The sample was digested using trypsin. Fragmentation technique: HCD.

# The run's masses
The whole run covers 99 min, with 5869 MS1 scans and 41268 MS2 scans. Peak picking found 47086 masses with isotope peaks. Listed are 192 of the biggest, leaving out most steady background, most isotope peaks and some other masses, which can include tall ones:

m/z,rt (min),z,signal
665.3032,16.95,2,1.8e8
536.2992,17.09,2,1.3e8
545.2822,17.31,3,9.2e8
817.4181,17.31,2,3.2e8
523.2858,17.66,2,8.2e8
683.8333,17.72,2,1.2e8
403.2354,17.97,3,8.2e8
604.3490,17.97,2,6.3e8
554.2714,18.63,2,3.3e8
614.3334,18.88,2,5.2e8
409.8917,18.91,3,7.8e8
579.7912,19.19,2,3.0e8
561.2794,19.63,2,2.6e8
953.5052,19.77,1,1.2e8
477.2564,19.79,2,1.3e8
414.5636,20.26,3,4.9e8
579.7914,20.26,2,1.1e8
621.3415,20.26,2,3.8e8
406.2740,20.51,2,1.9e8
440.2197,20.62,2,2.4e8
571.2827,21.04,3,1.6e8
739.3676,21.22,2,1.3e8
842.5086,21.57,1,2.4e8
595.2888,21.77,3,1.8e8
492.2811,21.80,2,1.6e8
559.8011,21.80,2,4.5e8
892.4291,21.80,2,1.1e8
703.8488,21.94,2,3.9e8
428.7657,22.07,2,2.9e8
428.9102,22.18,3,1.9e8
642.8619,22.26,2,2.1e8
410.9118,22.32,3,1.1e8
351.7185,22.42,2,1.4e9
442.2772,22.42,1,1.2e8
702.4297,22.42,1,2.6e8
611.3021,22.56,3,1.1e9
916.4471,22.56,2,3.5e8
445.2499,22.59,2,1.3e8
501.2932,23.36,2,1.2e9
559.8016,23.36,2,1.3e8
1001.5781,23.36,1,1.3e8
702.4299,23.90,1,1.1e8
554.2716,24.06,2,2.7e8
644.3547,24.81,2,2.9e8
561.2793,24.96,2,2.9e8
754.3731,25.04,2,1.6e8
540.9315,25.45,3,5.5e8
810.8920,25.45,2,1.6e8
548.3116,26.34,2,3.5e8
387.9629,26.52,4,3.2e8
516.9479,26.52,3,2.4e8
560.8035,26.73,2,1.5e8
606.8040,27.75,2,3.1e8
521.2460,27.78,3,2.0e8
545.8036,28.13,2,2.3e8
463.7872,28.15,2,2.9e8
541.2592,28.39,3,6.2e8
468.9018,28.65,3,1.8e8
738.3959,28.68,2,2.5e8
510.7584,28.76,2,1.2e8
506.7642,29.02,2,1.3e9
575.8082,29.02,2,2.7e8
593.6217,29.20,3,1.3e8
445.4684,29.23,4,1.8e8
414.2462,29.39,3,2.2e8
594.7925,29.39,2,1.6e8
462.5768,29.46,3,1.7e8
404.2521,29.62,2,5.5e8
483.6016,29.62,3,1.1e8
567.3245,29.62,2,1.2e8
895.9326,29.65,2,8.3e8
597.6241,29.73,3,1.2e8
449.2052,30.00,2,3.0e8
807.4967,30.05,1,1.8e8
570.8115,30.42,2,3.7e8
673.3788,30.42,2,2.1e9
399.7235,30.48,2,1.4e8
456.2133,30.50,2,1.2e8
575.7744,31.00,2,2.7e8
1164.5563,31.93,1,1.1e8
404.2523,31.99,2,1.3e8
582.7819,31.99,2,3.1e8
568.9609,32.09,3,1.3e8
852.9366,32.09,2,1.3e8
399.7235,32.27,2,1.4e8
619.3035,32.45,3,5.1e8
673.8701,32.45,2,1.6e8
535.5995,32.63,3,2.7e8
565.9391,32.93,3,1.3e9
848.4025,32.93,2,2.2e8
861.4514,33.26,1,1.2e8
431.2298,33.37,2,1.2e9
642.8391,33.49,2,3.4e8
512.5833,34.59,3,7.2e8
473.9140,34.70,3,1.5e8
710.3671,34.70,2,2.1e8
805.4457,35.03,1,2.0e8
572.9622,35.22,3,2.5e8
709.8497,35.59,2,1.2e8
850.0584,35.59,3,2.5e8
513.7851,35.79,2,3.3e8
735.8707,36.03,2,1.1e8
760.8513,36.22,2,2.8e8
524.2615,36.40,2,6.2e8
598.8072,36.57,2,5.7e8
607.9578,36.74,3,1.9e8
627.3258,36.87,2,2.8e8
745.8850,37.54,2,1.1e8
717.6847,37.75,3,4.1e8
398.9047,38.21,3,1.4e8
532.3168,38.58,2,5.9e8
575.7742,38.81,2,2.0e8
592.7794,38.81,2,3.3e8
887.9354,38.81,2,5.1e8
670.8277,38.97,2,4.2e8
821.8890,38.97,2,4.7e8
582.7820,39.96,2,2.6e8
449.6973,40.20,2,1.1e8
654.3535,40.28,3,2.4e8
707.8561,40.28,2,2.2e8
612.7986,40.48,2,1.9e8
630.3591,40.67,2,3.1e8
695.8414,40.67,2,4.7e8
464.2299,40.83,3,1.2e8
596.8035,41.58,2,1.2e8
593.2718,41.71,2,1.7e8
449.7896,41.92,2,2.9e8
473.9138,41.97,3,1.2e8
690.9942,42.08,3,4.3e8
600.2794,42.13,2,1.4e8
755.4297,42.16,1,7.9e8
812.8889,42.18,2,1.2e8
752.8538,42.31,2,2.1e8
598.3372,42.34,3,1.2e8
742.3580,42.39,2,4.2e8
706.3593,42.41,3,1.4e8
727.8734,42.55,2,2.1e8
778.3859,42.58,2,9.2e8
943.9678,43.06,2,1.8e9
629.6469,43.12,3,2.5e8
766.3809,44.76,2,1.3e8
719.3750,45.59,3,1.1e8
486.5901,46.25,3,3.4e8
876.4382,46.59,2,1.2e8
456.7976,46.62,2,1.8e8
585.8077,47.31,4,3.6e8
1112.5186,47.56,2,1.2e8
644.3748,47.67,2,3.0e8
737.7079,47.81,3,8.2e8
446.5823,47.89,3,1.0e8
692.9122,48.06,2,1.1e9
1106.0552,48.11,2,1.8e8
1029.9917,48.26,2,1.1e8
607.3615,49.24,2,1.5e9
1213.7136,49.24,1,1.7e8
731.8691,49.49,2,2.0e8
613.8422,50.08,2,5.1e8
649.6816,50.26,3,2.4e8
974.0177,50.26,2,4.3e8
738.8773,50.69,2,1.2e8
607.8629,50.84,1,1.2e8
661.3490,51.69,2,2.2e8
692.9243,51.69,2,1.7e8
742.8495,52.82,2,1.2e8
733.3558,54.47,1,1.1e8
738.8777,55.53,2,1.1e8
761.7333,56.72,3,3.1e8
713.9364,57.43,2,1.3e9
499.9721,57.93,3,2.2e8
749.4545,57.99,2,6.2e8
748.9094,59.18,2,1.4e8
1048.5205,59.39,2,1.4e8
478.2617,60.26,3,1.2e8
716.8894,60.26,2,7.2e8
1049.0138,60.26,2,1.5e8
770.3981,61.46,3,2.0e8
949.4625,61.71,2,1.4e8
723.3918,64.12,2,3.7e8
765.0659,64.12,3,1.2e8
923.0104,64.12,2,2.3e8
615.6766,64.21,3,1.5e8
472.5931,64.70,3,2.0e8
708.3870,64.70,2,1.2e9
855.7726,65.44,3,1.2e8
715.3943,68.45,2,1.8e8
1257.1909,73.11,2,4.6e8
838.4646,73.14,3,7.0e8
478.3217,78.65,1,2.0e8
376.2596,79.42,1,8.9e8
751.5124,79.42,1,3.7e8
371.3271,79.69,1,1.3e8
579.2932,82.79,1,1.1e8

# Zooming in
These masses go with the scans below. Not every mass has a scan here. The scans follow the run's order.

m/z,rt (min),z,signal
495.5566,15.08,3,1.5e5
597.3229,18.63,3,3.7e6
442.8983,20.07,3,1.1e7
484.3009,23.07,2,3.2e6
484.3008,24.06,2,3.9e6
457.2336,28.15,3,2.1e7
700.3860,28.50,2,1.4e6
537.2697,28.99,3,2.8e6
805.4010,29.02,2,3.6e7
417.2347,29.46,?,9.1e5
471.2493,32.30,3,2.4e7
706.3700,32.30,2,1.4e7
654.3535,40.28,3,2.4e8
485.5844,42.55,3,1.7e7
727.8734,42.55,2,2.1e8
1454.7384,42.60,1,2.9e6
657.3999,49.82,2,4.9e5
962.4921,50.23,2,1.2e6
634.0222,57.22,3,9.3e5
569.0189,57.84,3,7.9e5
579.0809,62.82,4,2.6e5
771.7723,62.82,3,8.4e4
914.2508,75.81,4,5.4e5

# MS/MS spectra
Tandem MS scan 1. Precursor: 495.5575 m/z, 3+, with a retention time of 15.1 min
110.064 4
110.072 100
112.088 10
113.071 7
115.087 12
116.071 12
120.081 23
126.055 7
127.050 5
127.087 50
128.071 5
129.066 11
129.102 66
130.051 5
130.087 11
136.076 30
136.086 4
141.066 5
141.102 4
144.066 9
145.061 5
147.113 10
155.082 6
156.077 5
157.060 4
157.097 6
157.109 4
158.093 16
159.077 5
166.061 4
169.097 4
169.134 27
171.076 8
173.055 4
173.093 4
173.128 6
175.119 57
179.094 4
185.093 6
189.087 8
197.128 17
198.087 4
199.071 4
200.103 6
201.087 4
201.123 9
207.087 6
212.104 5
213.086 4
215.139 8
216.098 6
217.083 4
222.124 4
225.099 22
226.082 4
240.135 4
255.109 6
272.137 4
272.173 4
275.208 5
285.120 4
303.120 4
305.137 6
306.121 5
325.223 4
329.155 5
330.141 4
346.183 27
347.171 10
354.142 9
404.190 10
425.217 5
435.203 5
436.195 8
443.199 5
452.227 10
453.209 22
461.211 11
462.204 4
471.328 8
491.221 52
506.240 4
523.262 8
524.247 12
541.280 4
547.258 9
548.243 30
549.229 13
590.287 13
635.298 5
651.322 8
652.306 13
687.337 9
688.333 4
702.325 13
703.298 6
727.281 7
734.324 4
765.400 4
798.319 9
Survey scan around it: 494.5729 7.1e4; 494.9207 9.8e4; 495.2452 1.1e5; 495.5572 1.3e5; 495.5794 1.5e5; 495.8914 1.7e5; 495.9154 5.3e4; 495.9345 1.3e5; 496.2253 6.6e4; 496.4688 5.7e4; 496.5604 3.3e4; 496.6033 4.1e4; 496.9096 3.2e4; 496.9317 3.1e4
Assigned peaks: {"immonium H": 110.072, "y1+": 175.119, "y5+": 491.221, "internal HSID": 453.209, "y1-NH3+": 158.093, "y6+": 590.287, "immonium R-NH3": 112.088, "y4+": 404.190, "y3+": 347.171, "b7+": 798.319, "y7+": 687.337, "b6+": 727.281, "y3-H2O+": 329.155, "y3-NH3+": 330.141, "y2-H2O+": 272.137, "y1-H2O+": 157.109}
Likeliest peptide: NC(cam)HSIDAPVSGGDR
P(correct): 99%
Lower-ranked matches: -

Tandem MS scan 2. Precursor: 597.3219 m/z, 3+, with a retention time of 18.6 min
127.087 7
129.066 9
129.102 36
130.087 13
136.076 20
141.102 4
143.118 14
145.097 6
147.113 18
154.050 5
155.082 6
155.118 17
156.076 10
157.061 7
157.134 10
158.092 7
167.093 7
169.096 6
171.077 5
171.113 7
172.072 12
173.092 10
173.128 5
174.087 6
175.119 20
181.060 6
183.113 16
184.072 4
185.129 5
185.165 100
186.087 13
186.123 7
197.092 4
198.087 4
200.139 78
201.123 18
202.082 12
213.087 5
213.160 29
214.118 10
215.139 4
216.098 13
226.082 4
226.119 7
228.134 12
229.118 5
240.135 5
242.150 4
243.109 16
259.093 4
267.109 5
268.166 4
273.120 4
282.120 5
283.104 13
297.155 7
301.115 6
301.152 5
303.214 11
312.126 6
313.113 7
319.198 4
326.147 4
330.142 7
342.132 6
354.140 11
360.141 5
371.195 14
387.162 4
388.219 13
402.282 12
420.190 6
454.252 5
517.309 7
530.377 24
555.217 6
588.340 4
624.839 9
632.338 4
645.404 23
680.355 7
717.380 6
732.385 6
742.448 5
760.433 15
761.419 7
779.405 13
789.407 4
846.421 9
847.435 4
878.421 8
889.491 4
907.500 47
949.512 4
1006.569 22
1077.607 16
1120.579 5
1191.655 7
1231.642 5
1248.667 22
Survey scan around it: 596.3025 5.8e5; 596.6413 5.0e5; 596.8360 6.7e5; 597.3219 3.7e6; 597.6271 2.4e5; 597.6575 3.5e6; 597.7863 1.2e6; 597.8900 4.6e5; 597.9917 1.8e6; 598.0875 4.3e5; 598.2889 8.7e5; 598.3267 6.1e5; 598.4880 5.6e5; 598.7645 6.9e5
Assigned peaks: {"a2+": 185.165, "y7+": 907.500, "y1-H2O+": 129.102, "b2+": 213.160, "y4+": 530.377, "y5+": 645.404, "y8+": 1006.569, "y11+": 1248.667, "y1+": 147.113, "internal GNA": 243.109, "y9+": 1077.607, "y6+": 760.433, "y1-NH3+": 130.087, "y3+": 402.282, "y2+": 303.214, "y11++": 624.839, "internal NSQ": 330.142, "y12-NH3++": 680.355, "y10+": 1191.655, "y13++": 732.385, "y11-NH3+": 1231.642, "y7++": 454.252, "internal VNS": 301.152, "y7-H2O+": 889.491, "y14++": 789.407, "internal SQG": 273.120, "internal NSQG": 387.162}
Likeliest peptide: IVNSQGNAVFDDKVRK
P(correct): 99%
Lower-ranked matches: -

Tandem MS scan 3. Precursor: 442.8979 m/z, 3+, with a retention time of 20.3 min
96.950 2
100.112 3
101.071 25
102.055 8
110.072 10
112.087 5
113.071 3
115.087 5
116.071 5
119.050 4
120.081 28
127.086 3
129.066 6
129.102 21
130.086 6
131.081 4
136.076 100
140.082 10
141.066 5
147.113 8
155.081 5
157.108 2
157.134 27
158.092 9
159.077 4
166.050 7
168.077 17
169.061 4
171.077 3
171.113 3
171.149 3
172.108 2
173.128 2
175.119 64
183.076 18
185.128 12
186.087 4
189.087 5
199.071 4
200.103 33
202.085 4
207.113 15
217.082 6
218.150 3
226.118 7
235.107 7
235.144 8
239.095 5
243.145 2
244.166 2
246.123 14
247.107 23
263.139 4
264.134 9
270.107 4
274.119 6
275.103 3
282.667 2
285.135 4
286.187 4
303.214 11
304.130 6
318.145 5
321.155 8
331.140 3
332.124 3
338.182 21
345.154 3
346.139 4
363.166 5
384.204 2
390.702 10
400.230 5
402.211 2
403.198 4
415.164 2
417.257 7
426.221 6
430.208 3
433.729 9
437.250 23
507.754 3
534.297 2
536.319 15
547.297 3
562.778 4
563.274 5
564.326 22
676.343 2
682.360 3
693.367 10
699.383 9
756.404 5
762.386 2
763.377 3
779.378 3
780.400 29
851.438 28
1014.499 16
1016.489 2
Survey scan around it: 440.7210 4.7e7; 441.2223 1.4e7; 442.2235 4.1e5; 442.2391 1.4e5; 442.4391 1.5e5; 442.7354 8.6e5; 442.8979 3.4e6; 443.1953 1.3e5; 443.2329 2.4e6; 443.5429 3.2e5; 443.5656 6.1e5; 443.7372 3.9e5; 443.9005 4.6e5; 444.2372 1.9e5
Assigned peaks: {"immonium Y": 136.076, "y1+": 175.119, "internal AQ": 200.103, "y6+": 780.400, "immonium F": 120.081, "y7+": 851.438, "a2+": 157.134, "immonium Q": 101.071, "y4+": 564.326, "y5-H2O++": 338.182, "y8+": 1014.499, "internal YA-CO": 207.113, "b2+": 185.128, "y2+": 303.214, "y5+": 693.367, "y6++": 390.702, "y1-NH3+": 158.092, "immonium E": 102.055, "y3+": 417.257, "internal YA": 235.107, "y7++": 426.221, "internal SE": 217.082, "immonium R-NH3": 112.087, "y3-NH3+": 400.230, "y9-NH3++": 563.274, "internal SE-CO": 189.087, "internal AS-H2O": 141.066, "internal AQY": 363.166, "y2-NH3+": 286.187, "y9-H2O++": 562.778, "internal AS-CO": 131.081, "internal AS": 159.077, "internal SE-H2O": 199.071, "y8++": 507.754, "y1-H2O+": 157.108, "internal NK": 243.145, "internal AQ-CO": 172.108, "y5-NH3+": 676.343, "y4++": 282.667, "y6-H2O+": 762.386}
Likeliest peptide: IAQYASEFNKR
P(correct): 99%
Lower-ranked matches: -
Likely also present: QGYVVYR, 2+, precursor 442.73. Ions: b2+ 186.087, y3+ 437.250, y4+ 536.319, y5+ 699.383, y6+ 756.404

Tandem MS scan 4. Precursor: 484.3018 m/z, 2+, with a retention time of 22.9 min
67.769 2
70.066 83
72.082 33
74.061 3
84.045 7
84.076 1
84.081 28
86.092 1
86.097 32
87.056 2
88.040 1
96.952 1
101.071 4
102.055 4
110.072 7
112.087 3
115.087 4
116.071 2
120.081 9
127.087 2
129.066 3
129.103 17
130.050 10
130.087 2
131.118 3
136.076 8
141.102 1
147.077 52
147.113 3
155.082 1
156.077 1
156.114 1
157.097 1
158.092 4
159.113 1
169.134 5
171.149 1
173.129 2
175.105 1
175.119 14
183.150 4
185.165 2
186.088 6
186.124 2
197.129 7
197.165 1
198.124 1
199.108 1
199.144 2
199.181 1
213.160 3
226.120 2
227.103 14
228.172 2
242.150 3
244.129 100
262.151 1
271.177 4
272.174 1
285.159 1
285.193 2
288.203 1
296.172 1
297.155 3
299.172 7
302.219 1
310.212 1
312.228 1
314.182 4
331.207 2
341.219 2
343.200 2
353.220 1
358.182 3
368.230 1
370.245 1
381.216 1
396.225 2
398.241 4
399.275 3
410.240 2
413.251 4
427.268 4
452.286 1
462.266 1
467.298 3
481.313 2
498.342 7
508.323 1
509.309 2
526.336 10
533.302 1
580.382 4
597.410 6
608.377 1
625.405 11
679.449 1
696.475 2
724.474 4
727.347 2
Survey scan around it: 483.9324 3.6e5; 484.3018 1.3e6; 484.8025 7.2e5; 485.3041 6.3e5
Assigned peaks: {"y2+": 244.129, "immonium P": 70.066, "y1+": 147.077, "immonium V": 72.082, "immonium L/I": 86.097, "immonium K-NH3": 84.081, "y2-NH3+": 227.103, "b6+": 625.405, "b5+": 526.336, "y1-NH3+": 130.050, "internal VP": 197.129, "internal GQL": 299.172, "immonium Q-NH3": 84.045, "a5+": 498.342, "internal GQ": 186.088, "a6+": 597.410, "internal VP-CO": 169.134, "b7+": 724.474, "b4+": 427.268, "immonium Q": 101.071, "b3+": 314.182, "internal GQLV": 398.241, "internal GQ-CO": 158.092, "a4+": 399.275, "internal LV": 213.160, "internal QL": 242.150, "b3-NH3+": 297.155, "y1-H2O+": 129.066, "b4-NH3+": 410.240, "internal QLV": 341.219, "a7+": 696.475, "internal LV-CO": 185.165, "b5-NH3+": 509.309, "y2-H2O+": 226.120, "internal VV": 199.144, "y3+": 343.200, "b2+": 186.124, "b3-H2O+": 296.172, "internal VV-CO": 171.149, "internal LVV": 312.228, "b6-NH3+": 608.377, "b5-H2O+": 508.323}
Likeliest peptide: KGQLVVVPQ
P(correct): 99%
Lower-ranked matches: -

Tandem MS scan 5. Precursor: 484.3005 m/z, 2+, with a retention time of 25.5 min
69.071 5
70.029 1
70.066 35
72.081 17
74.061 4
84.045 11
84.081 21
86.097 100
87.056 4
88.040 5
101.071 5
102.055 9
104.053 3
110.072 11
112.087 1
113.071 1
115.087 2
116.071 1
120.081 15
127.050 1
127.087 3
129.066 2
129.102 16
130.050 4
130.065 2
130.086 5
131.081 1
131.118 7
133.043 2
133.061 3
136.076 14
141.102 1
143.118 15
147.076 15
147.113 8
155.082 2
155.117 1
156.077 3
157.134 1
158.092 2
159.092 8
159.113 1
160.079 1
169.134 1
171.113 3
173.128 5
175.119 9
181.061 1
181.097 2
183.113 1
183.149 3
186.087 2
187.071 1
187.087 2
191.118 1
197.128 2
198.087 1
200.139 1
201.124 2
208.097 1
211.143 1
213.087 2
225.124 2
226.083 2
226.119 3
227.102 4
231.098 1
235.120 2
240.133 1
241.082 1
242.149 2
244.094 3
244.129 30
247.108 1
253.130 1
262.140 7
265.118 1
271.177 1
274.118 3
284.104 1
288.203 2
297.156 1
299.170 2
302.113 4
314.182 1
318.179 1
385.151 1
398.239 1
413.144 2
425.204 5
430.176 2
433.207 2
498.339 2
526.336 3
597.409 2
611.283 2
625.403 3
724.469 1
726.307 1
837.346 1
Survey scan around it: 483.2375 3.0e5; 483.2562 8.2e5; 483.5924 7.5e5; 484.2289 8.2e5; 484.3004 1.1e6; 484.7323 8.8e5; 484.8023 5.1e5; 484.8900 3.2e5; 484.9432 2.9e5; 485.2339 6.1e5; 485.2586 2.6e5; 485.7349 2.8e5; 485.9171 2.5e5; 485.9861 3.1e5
The same precursor as scan 4, but 3 min later. Shared peaks include that scan's b3+, b5+, b6+, b7+, y1+ and y2+.
Assigned peaks: {"immonium L/I": 86.097, "immonium P": 70.066, "y2+": 244.129, "immonium K-NH3": 84.081, "immonium V": 72.081, "y1+": 147.076, "immonium Q-NH3": 84.045, "immonium Q": 101.071, "y1-NH3+": 130.050, "y2-NH3+": 227.102, "b6+": 625.403, "b5+": 526.336, "y2-H2O+": 226.119, "internal GQ": 186.087, "a5+": 498.339, "internal QL": 242.149, "internal VP": 197.128, "internal GQL": 299.170, "y1-H2O+": 129.066, "a6+": 597.409, "internal GQ-CO": 158.092, "b7+": 724.469, "internal VP-CO": 169.134, "internal GQLV": 398.239, "b3+": 314.182, "b3-NH3+": 297.156}
Likeliest peptide: KGQLVVVPQ
P(correct): 95%
Lower-ranked matches: -

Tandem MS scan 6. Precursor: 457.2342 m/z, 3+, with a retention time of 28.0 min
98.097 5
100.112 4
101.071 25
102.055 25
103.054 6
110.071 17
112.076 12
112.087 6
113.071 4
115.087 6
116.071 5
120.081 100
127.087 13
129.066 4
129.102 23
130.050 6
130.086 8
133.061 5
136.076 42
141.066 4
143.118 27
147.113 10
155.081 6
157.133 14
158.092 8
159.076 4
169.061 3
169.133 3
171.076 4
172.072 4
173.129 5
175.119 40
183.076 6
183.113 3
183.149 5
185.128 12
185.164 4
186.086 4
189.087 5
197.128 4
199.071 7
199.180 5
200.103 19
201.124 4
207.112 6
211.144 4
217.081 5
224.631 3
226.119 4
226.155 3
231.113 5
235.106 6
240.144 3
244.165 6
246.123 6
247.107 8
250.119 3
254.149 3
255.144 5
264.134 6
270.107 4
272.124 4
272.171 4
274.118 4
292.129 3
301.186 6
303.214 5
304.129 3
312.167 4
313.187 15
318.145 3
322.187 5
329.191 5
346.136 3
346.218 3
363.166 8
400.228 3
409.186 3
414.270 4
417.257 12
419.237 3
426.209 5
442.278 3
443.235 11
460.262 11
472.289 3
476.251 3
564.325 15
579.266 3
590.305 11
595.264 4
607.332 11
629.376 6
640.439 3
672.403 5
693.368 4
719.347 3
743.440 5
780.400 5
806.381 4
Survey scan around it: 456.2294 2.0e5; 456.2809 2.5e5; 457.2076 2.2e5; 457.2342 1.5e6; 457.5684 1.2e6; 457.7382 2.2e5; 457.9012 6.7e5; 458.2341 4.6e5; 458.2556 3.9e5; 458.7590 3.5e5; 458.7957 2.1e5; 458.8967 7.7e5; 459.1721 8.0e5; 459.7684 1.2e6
Assigned peaks: no ion series assigned
Likeliest peptide: unknown

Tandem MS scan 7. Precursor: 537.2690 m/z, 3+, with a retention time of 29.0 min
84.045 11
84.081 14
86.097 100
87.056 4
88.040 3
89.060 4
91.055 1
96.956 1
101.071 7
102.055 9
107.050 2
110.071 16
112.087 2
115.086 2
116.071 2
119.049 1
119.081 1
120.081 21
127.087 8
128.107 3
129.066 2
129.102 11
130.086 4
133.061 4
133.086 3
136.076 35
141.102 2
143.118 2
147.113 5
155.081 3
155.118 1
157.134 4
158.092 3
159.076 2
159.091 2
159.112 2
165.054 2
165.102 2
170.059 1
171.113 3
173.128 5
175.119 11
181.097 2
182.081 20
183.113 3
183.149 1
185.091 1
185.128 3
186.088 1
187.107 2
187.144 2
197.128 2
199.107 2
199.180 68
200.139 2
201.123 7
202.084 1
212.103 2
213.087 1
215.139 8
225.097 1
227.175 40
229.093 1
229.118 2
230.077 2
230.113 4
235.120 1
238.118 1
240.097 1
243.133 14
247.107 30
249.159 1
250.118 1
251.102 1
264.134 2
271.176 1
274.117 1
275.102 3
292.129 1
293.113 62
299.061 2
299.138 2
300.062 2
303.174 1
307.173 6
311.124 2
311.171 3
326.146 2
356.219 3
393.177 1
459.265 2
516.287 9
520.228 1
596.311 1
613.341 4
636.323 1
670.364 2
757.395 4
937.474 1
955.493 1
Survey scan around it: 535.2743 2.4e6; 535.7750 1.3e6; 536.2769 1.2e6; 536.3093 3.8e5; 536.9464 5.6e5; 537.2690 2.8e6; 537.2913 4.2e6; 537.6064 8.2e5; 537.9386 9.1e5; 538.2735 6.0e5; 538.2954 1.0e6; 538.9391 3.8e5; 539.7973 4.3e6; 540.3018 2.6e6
Assigned peaks: {"immonium L/I": 86.097, "immonium Y": 136.076, "y1+": 175.119, "immonium Q-NH3": 84.045, "y5+": 516.287, "immonium Q": 101.071, "b2+": 201.123, "y6++": 307.173, "a2+": 173.128, "immonium N": 87.056, "y8+": 757.395, "y6+": 613.341, "b2-H2O+": 183.113, "y1-NH3+": 158.092, "b3-H2O+": 311.171, "y7+": 670.364, "immonium R-NH3": 112.087, "y4+": 459.265, "internal PGGN": 326.146, "internal GPG": 212.103, "internal TQY": 393.177, "y2-NH3+": 271.176, "y6-NH3+": 596.311, "internal GGN": 229.093, "y10+": 955.493}
Likeliest peptide: VTQYYPTSGPGGNLR
P(correct): 99%
Lower-ranked matches: -

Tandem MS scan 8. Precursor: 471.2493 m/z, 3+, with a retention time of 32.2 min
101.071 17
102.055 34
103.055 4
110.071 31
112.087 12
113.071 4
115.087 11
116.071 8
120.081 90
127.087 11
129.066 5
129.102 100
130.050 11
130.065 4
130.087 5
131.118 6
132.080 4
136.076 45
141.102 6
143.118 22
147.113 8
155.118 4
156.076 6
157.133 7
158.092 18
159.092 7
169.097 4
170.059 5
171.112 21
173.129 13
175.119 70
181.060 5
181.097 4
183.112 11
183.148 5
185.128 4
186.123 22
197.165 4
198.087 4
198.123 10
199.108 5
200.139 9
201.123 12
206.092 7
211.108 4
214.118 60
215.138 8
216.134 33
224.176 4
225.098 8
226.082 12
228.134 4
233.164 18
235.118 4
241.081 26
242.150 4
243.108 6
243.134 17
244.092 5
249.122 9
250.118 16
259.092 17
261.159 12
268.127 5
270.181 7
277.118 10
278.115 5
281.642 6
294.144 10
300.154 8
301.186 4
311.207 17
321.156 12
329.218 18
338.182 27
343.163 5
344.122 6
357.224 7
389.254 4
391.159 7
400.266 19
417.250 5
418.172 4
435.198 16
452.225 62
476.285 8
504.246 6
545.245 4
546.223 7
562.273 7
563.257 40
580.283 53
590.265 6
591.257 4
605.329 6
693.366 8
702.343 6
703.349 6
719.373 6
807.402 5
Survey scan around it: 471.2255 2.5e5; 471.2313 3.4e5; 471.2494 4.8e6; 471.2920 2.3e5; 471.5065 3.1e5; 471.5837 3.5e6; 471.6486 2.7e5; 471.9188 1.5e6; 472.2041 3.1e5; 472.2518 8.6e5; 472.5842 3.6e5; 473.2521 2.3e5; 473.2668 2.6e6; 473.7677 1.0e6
Assigned peaks: {"immonium F": 120.081, "y1+": 175.119, "y3+": 452.225, "y4+": 580.283, "immonium Y": 136.076, "y4-NH3+": 563.257, "immonium E": 102.055, "b2+": 216.134, "y2+": 338.182, "b3+": 329.218, "y1-NH3+": 158.092, "immonium Q": 101.071, "b3-H2O+": 311.207, "y3-NH3+": 435.198, "y2-NH3+": 321.156, "immonium R-NH3": 112.087, "b2-H2O+": 198.123, "y5+": 693.366, "b4+": 476.285, "y4-H2O+": 562.273, "internal FEN": 391.159, "b6+": 719.373, "b6-NH3+": 702.343, "internal IFEN": 504.246, "b5+": 605.329, "b2-NH3+": 199.108, "internal KIF": 389.254}
Likeliest peptide: SKIFENLQNYR
P(correct): 99%
Lower-ranked matches: -

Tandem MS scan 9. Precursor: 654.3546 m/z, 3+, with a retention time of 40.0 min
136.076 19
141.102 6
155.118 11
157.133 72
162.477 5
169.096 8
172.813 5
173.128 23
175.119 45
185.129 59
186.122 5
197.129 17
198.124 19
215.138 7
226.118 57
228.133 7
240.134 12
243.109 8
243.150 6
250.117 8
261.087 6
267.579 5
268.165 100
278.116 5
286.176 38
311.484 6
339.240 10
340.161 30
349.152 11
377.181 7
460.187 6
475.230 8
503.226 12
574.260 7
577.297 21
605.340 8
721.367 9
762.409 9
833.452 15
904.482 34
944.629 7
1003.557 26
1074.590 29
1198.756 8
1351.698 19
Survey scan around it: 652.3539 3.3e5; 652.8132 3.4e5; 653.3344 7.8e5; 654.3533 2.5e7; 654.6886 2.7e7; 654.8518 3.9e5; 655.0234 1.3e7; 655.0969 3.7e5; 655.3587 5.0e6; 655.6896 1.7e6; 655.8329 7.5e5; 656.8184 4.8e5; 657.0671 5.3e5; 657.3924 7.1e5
Assigned peaks: no ion series assigned
Likeliest peptide: no reliable match

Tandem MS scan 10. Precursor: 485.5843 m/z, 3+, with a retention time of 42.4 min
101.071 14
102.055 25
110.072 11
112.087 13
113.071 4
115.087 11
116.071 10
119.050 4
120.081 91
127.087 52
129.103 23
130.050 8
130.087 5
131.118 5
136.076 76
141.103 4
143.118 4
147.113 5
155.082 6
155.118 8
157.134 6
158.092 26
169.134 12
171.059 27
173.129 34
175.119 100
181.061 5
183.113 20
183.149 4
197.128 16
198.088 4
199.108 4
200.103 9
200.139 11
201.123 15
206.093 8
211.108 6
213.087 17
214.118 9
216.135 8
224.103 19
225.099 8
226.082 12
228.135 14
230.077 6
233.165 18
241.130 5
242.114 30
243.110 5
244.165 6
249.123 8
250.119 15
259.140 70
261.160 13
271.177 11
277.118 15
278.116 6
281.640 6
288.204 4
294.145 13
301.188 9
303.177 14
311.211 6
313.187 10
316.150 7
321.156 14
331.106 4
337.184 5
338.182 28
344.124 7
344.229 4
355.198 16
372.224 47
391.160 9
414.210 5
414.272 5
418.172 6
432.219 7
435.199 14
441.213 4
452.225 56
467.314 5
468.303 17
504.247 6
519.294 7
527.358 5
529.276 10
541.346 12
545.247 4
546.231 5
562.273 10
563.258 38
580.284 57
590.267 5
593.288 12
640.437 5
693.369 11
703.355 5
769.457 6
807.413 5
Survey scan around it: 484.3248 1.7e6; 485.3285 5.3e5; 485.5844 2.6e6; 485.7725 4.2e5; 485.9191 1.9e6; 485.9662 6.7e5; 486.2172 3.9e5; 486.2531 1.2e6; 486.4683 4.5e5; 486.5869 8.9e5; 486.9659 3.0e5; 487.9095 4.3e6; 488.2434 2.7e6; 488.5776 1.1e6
Compared with scan 8, this peptide measures about 43.00 Da heavier. Recurring here: scan 8's y1+, y2+, y3+, y4+ and y5+. Moved by the same mass: that scan's b2+ to 259.140, b3+ to 372.224, b4+ to 519.294.
Assigned peaks: {"y1+": 175.119, "immonium F": 120.081, "immonium Y": 136.076, "b2+": 259.140, "y4+": 580.284, "y3+": 452.225, "b3+": 372.224, "y4-NH3+": 563.258, "b2-NH3+": 242.114, "y2+": 338.182, "y1-NH3+": 158.092, "immonium E": 102.055, "internal IF-CO": 233.165, "b3-NH3+": 355.198, "internal FE": 277.118, "internal NY-CO": 250.119, "internal NL": 228.135, "y2-NH3+": 321.156, "immonium Q": 101.071, "y3-NH3+": 435.199, "internal IF": 261.160, "immonium R-NH3": 112.087, "y5+": 693.369, "internal NL-CO": 200.139, "y4-H2O+": 562.273, "internal FEN": 391.160, "internal FE-CO": 249.123, "b4+": 519.294, "internal NY": 278.116, "internal IFEN": 504.247, "internal QN": 243.110, "b2-H2O+": 241.130, "y6+": 807.413, "a3+": 344.229}
Likeliest peptide: SK(carb)IFENLQNYR
P(correct): 85%
Lower-ranked matches: (carb)-SKIFENLQNYR, probability 5%
Positional isomers that this scan does not fully resolve.

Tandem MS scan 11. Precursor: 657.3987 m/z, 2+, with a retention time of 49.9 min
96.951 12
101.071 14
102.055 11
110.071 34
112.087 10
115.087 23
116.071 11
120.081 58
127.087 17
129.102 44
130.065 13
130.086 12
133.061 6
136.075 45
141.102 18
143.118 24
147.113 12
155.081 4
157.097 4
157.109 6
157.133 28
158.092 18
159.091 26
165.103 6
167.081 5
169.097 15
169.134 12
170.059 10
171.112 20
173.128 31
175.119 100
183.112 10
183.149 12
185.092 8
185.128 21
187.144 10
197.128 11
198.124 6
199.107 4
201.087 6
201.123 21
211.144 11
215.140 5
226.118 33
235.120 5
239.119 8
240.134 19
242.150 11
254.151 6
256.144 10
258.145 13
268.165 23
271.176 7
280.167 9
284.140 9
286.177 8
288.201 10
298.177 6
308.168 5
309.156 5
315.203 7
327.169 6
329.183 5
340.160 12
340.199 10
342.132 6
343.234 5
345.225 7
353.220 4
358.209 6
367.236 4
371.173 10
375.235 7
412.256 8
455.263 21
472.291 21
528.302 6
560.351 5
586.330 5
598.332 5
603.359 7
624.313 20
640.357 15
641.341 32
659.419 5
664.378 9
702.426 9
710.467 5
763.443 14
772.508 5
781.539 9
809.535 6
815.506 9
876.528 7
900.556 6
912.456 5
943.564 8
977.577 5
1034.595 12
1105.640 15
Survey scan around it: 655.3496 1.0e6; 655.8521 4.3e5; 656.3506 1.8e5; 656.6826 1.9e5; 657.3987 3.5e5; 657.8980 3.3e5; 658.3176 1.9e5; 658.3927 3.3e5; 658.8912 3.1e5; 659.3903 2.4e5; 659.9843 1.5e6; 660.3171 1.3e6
Assigned peaks: {"y1+": 175.119, "a2+": 143.118, "y8++": 472.291, "b2+": 171.112, "b3-H2O+": 240.134, "y1-NH3+": 158.092, "immonium Q": 101.071, "b3+": 258.145, "y2+": 288.201, "immonium R-NH3": 112.087, "internal VSK(carb)-H2O": 340.199, "y6+": 702.426, "y7+": 815.506, "y8+": 943.564, "y2-NH3+": 271.176, "y5+": 603.359, "y3+": 345.225, "internal VSK(carb)": 358.209, "y1-H2O+": 157.109, "y5-NH3+": 586.330, "internal SLQ": 329.183, "b4-H2O+": 353.220}
Likeliest peptide: GLSLQLVSK(carb)GIR
P(correct): 85%
Lower-ranked matches: -

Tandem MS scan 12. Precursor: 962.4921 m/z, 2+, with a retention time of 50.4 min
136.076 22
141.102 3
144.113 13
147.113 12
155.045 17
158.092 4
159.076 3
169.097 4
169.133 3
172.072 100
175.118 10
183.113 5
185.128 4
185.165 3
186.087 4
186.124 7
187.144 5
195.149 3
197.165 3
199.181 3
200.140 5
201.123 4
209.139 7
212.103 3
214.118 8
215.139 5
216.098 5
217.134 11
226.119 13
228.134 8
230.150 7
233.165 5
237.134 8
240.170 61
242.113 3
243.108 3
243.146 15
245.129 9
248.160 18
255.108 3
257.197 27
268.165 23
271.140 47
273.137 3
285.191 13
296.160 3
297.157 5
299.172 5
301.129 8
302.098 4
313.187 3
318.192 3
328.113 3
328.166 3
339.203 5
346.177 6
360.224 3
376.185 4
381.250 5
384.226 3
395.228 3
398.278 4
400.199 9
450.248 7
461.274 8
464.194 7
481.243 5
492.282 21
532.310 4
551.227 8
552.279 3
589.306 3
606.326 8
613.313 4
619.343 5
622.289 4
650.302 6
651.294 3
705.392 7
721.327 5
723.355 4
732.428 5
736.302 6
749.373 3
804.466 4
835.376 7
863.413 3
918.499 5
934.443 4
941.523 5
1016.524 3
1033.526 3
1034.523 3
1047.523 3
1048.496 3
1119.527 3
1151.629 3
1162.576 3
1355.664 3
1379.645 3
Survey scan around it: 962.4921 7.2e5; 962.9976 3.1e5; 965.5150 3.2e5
Assigned peaks: {"b2+": 172.072, "b3+": 271.140, "immonium Y": 136.076, "y4+": 492.282, "y2+": 248.160, "b2-NH3+": 155.045, "a3+": 243.146, "y1+": 147.113, "internal YHV": 400.199, "y5+": 606.326, "internal SYYH": 551.227, "y2-H2O+": 230.150, "y6+": 705.392, "internal YYH": 464.194, "internal HVVN": 450.248, "internal PFT": 346.177, "y8+": 941.523, "internal LNA": 299.172, "b5-NH3+": 481.243, "y7+": 804.466, "b10+": 1119.527, "y3+": 395.228, "b4+": 384.226, "internal PFT-H2O": 328.166, "b6-NH3+": 552.279, "internal VVN": 313.187, "y5-NH3+": 589.306}
Likeliest peptide: GNVLNASYYHVVNPFTK as its M+1 isotope
P(correct): 99%
Lower-ranked matches: -

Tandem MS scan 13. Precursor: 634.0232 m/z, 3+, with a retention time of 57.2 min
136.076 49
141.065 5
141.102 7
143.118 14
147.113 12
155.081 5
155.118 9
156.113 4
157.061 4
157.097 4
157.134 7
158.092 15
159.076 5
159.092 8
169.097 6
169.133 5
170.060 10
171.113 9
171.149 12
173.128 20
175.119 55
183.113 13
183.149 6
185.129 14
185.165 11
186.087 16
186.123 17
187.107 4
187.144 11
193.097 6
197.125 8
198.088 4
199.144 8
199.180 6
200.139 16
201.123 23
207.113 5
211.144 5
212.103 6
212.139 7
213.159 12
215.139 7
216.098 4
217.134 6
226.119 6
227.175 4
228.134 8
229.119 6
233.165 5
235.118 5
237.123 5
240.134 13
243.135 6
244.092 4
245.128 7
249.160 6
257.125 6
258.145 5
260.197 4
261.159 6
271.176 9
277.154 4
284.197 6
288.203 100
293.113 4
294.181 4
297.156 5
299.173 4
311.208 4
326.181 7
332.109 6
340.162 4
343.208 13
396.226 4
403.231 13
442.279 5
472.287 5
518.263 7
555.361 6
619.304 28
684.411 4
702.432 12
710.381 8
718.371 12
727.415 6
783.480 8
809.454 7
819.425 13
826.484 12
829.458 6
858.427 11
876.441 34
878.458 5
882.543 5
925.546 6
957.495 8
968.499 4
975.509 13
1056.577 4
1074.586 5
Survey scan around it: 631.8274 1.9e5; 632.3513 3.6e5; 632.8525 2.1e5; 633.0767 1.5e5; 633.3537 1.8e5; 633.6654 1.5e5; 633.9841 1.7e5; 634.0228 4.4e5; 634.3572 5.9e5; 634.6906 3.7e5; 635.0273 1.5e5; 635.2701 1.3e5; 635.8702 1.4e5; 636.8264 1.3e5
Assigned peaks: {"y2+": 288.203, "y1+": 175.119, "y8+": 876.441, "y5+": 619.304, "b2+": 186.123, "y1-NH3+": 158.092, "y7+": 819.425, "y3+": 403.231, "internal VGT-H2O": 240.134, "y9+": 975.509, "y6+": 718.371, "b8+": 826.484, "y8-H2O+": 858.427, "y2-NH3+": 271.176, "b7-NH3+": 710.381, "y9-H2O+": 957.495, "y4+": 518.263, "b8-NH3+": 809.454, "b2-NH3+": 169.097, "internal TDD": 332.109, "internal LAV": 284.197, "b7+": 727.415, "b9+": 925.546, "internal VGT": 258.145, "y10+": 1074.586, "b3-H2O+": 297.156, "y10-H2O+": 1056.577}
Likeliest peptide: GKEGK(carb)LAVVVGTVTDDIR
P(correct): 75%
Lower-ranked matches: GK(carb)EGKLAVVVGTVTDDIR, probability 5%
Positional isomers that this scan does not fully resolve.

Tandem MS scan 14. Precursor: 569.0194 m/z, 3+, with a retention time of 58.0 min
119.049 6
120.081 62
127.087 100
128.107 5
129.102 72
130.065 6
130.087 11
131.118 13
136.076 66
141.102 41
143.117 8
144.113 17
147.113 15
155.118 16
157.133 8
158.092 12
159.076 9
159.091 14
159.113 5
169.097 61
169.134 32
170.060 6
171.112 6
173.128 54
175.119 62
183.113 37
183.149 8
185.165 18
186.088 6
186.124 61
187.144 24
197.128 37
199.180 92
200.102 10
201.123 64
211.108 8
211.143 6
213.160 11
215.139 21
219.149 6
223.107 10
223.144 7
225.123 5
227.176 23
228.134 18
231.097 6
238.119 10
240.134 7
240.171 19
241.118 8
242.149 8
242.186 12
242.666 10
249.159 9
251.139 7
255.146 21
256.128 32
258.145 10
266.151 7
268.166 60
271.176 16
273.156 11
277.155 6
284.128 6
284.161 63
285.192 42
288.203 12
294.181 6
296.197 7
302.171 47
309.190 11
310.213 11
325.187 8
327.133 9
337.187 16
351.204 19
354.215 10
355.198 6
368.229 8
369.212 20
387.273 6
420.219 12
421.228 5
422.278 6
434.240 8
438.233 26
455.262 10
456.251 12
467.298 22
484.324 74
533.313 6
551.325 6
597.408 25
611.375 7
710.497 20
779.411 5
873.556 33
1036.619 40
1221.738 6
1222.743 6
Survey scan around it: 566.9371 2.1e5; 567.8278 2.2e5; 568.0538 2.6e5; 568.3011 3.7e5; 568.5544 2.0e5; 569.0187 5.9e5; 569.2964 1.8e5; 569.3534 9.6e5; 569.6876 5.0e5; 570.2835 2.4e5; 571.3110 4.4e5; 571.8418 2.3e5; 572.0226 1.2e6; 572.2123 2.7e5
Assigned peaks: {"a2+": 199.180, "y4+": 484.324, "immonium Y": 136.076, "y1+": 175.119, "y8+": 1036.619, "y7+": 873.556, "y5+": 597.408, "b2+": 227.176, "y4-NH3+": 467.298, "y6+": 710.497, "y2-NH3+": 271.176, "y1-NH3+": 158.092, "y2+": 288.203, "b3-H2O+": 310.213, "y4++": 242.666, "internal TGV": 258.145, "internal TGV-H2O": 240.134, "y3+": 387.273}
Likeliest peptide: LITGVK(cam)YYILPVIR
P(correct): 75%
Lower-ranked matches: -

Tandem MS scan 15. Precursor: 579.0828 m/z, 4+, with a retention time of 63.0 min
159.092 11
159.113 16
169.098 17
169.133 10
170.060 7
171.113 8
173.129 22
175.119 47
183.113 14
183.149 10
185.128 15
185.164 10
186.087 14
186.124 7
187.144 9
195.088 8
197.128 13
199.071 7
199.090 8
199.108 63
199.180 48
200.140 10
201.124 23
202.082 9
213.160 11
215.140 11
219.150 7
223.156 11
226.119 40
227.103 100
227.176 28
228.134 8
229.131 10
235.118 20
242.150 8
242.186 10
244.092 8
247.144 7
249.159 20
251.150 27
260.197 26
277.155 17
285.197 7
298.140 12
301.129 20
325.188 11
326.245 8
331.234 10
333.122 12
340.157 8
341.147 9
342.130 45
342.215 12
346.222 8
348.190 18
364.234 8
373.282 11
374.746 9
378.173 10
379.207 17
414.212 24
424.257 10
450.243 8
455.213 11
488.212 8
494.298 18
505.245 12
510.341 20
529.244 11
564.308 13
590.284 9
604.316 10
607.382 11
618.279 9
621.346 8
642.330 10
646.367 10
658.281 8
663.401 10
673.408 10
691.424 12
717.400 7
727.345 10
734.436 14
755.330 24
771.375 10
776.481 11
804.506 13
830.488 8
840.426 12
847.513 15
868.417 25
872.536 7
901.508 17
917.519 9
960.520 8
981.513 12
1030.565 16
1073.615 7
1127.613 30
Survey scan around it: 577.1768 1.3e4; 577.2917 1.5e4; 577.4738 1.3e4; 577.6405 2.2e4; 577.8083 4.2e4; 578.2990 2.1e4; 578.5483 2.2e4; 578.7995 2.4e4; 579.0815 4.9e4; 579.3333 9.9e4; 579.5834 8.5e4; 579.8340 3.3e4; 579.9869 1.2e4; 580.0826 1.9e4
Assigned peaks: {"a2+": 199.180, "y9+": 1127.613, "b2+": 227.176, "y2+": 260.197, "y4+": 510.341, "y7+": 901.508, "y8+": 1030.565, "b8+": 847.513, "y9++": 564.308, "b7+": 776.481, "y3+": 373.282, "y5+": 673.408, "b6+": 663.401, "y2-H2O+": 242.186, "b6-NH3+": 646.367, "b8++": 424.257, "y3++": 187.144, "b8-NH3+": 830.488, "b10+": 1073.615}
Likeliest peptide: ILK(carb)AHGLAPEIPEDLYHLIK
P(correct): 85%
Lower-ranked matches: -

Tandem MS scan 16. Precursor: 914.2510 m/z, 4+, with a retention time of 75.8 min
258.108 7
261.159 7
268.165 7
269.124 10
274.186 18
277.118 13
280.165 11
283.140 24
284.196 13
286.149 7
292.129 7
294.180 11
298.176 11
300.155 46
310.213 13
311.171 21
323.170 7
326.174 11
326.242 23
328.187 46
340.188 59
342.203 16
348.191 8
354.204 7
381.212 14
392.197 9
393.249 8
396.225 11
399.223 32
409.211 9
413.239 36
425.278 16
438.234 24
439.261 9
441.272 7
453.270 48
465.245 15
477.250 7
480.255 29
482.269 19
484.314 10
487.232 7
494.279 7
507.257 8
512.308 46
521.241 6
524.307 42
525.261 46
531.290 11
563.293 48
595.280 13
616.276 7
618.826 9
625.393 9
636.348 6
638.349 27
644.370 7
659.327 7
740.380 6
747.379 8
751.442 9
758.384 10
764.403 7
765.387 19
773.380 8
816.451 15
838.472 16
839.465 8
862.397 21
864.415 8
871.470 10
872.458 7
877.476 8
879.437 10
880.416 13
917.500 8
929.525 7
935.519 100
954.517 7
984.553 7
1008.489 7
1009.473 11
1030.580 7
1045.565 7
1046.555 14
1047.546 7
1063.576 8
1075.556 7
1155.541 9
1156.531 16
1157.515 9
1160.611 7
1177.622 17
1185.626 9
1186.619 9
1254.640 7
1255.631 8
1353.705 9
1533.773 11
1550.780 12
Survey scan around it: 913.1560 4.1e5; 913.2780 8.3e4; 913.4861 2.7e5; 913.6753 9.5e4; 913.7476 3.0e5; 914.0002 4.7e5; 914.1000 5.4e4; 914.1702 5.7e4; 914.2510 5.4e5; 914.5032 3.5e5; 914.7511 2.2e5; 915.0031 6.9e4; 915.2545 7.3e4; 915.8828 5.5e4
Assigned peaks: {"y9+": 935.519, "b3+": 328.187, "y5+": 525.261, "y6+": 638.349, "y4+": 438.234, "internal LVI": 326.242, "internal PVN": 311.171, "y11+": 1177.622, "internal LDL": 342.203, "y8+": 838.472, "y3+": 381.212, "y10-NH3+": 1046.555, "internal VIP": 310.213, "internal PSI": 298.176, "internal PSI-H2O": 280.165, "y7+": 751.442, "y9-H2O+": 917.500, "y5-H2O+": 507.257, "internal SFL": 348.191, "y15-H2O++": 773.380, "y10+": 1063.576, "b4+": 441.272, "y10-H2O+": 1045.565, "internal SGF": 292.129}
Likeliest peptide: VLDLVIPVNRPGEPQSFLLSGNQNQPSILSGFSK as its M+3 isotope
P(correct): 85%
Lower-ranked matches: -

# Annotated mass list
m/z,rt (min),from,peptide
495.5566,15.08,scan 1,NC(cam)HSIDAPVSGGDR
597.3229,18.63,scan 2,IVNSQGNAVFDDKVRK
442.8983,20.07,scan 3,IAQYASEFNKR
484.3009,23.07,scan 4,KGQLVVVPQ
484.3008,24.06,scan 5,KGQLVVVPQ
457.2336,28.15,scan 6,unknown
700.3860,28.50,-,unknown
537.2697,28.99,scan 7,VTQYYPTSGPGGNLR
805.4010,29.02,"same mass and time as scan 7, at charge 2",VTQYYPTSGPGGNLR
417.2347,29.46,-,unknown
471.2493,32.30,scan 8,SKIFENLQNYR
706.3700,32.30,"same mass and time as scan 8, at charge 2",SKIFENLQNYR
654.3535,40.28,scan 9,unknown
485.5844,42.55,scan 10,SK(carb)IFENLQNYR (site uncertain)
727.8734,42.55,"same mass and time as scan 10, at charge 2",SK(carb)IFENLQNYR (site uncertain)
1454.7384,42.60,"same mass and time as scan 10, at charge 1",SK(carb)IFENLQNYR (site uncertain)
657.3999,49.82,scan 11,GLSLQLVSK(carb)GIR
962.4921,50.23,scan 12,GNVLNASYYHVVNPFTK as its M+1 isotope
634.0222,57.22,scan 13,GKEGK(carb)LAVVVGTVTDDIR (uncertain)
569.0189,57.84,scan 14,LITGVK(cam)YYILPVIR (uncertain)
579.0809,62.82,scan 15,ILK(carb)AHGLAPEIPEDLYHLIK
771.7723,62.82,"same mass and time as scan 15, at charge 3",ILK(carb)AHGLAPEIPEDLYHLIK
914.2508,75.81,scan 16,VLDLVIPVNRPGEPQSFLLSGNQNQPSILSGFSK as its M+3 isotope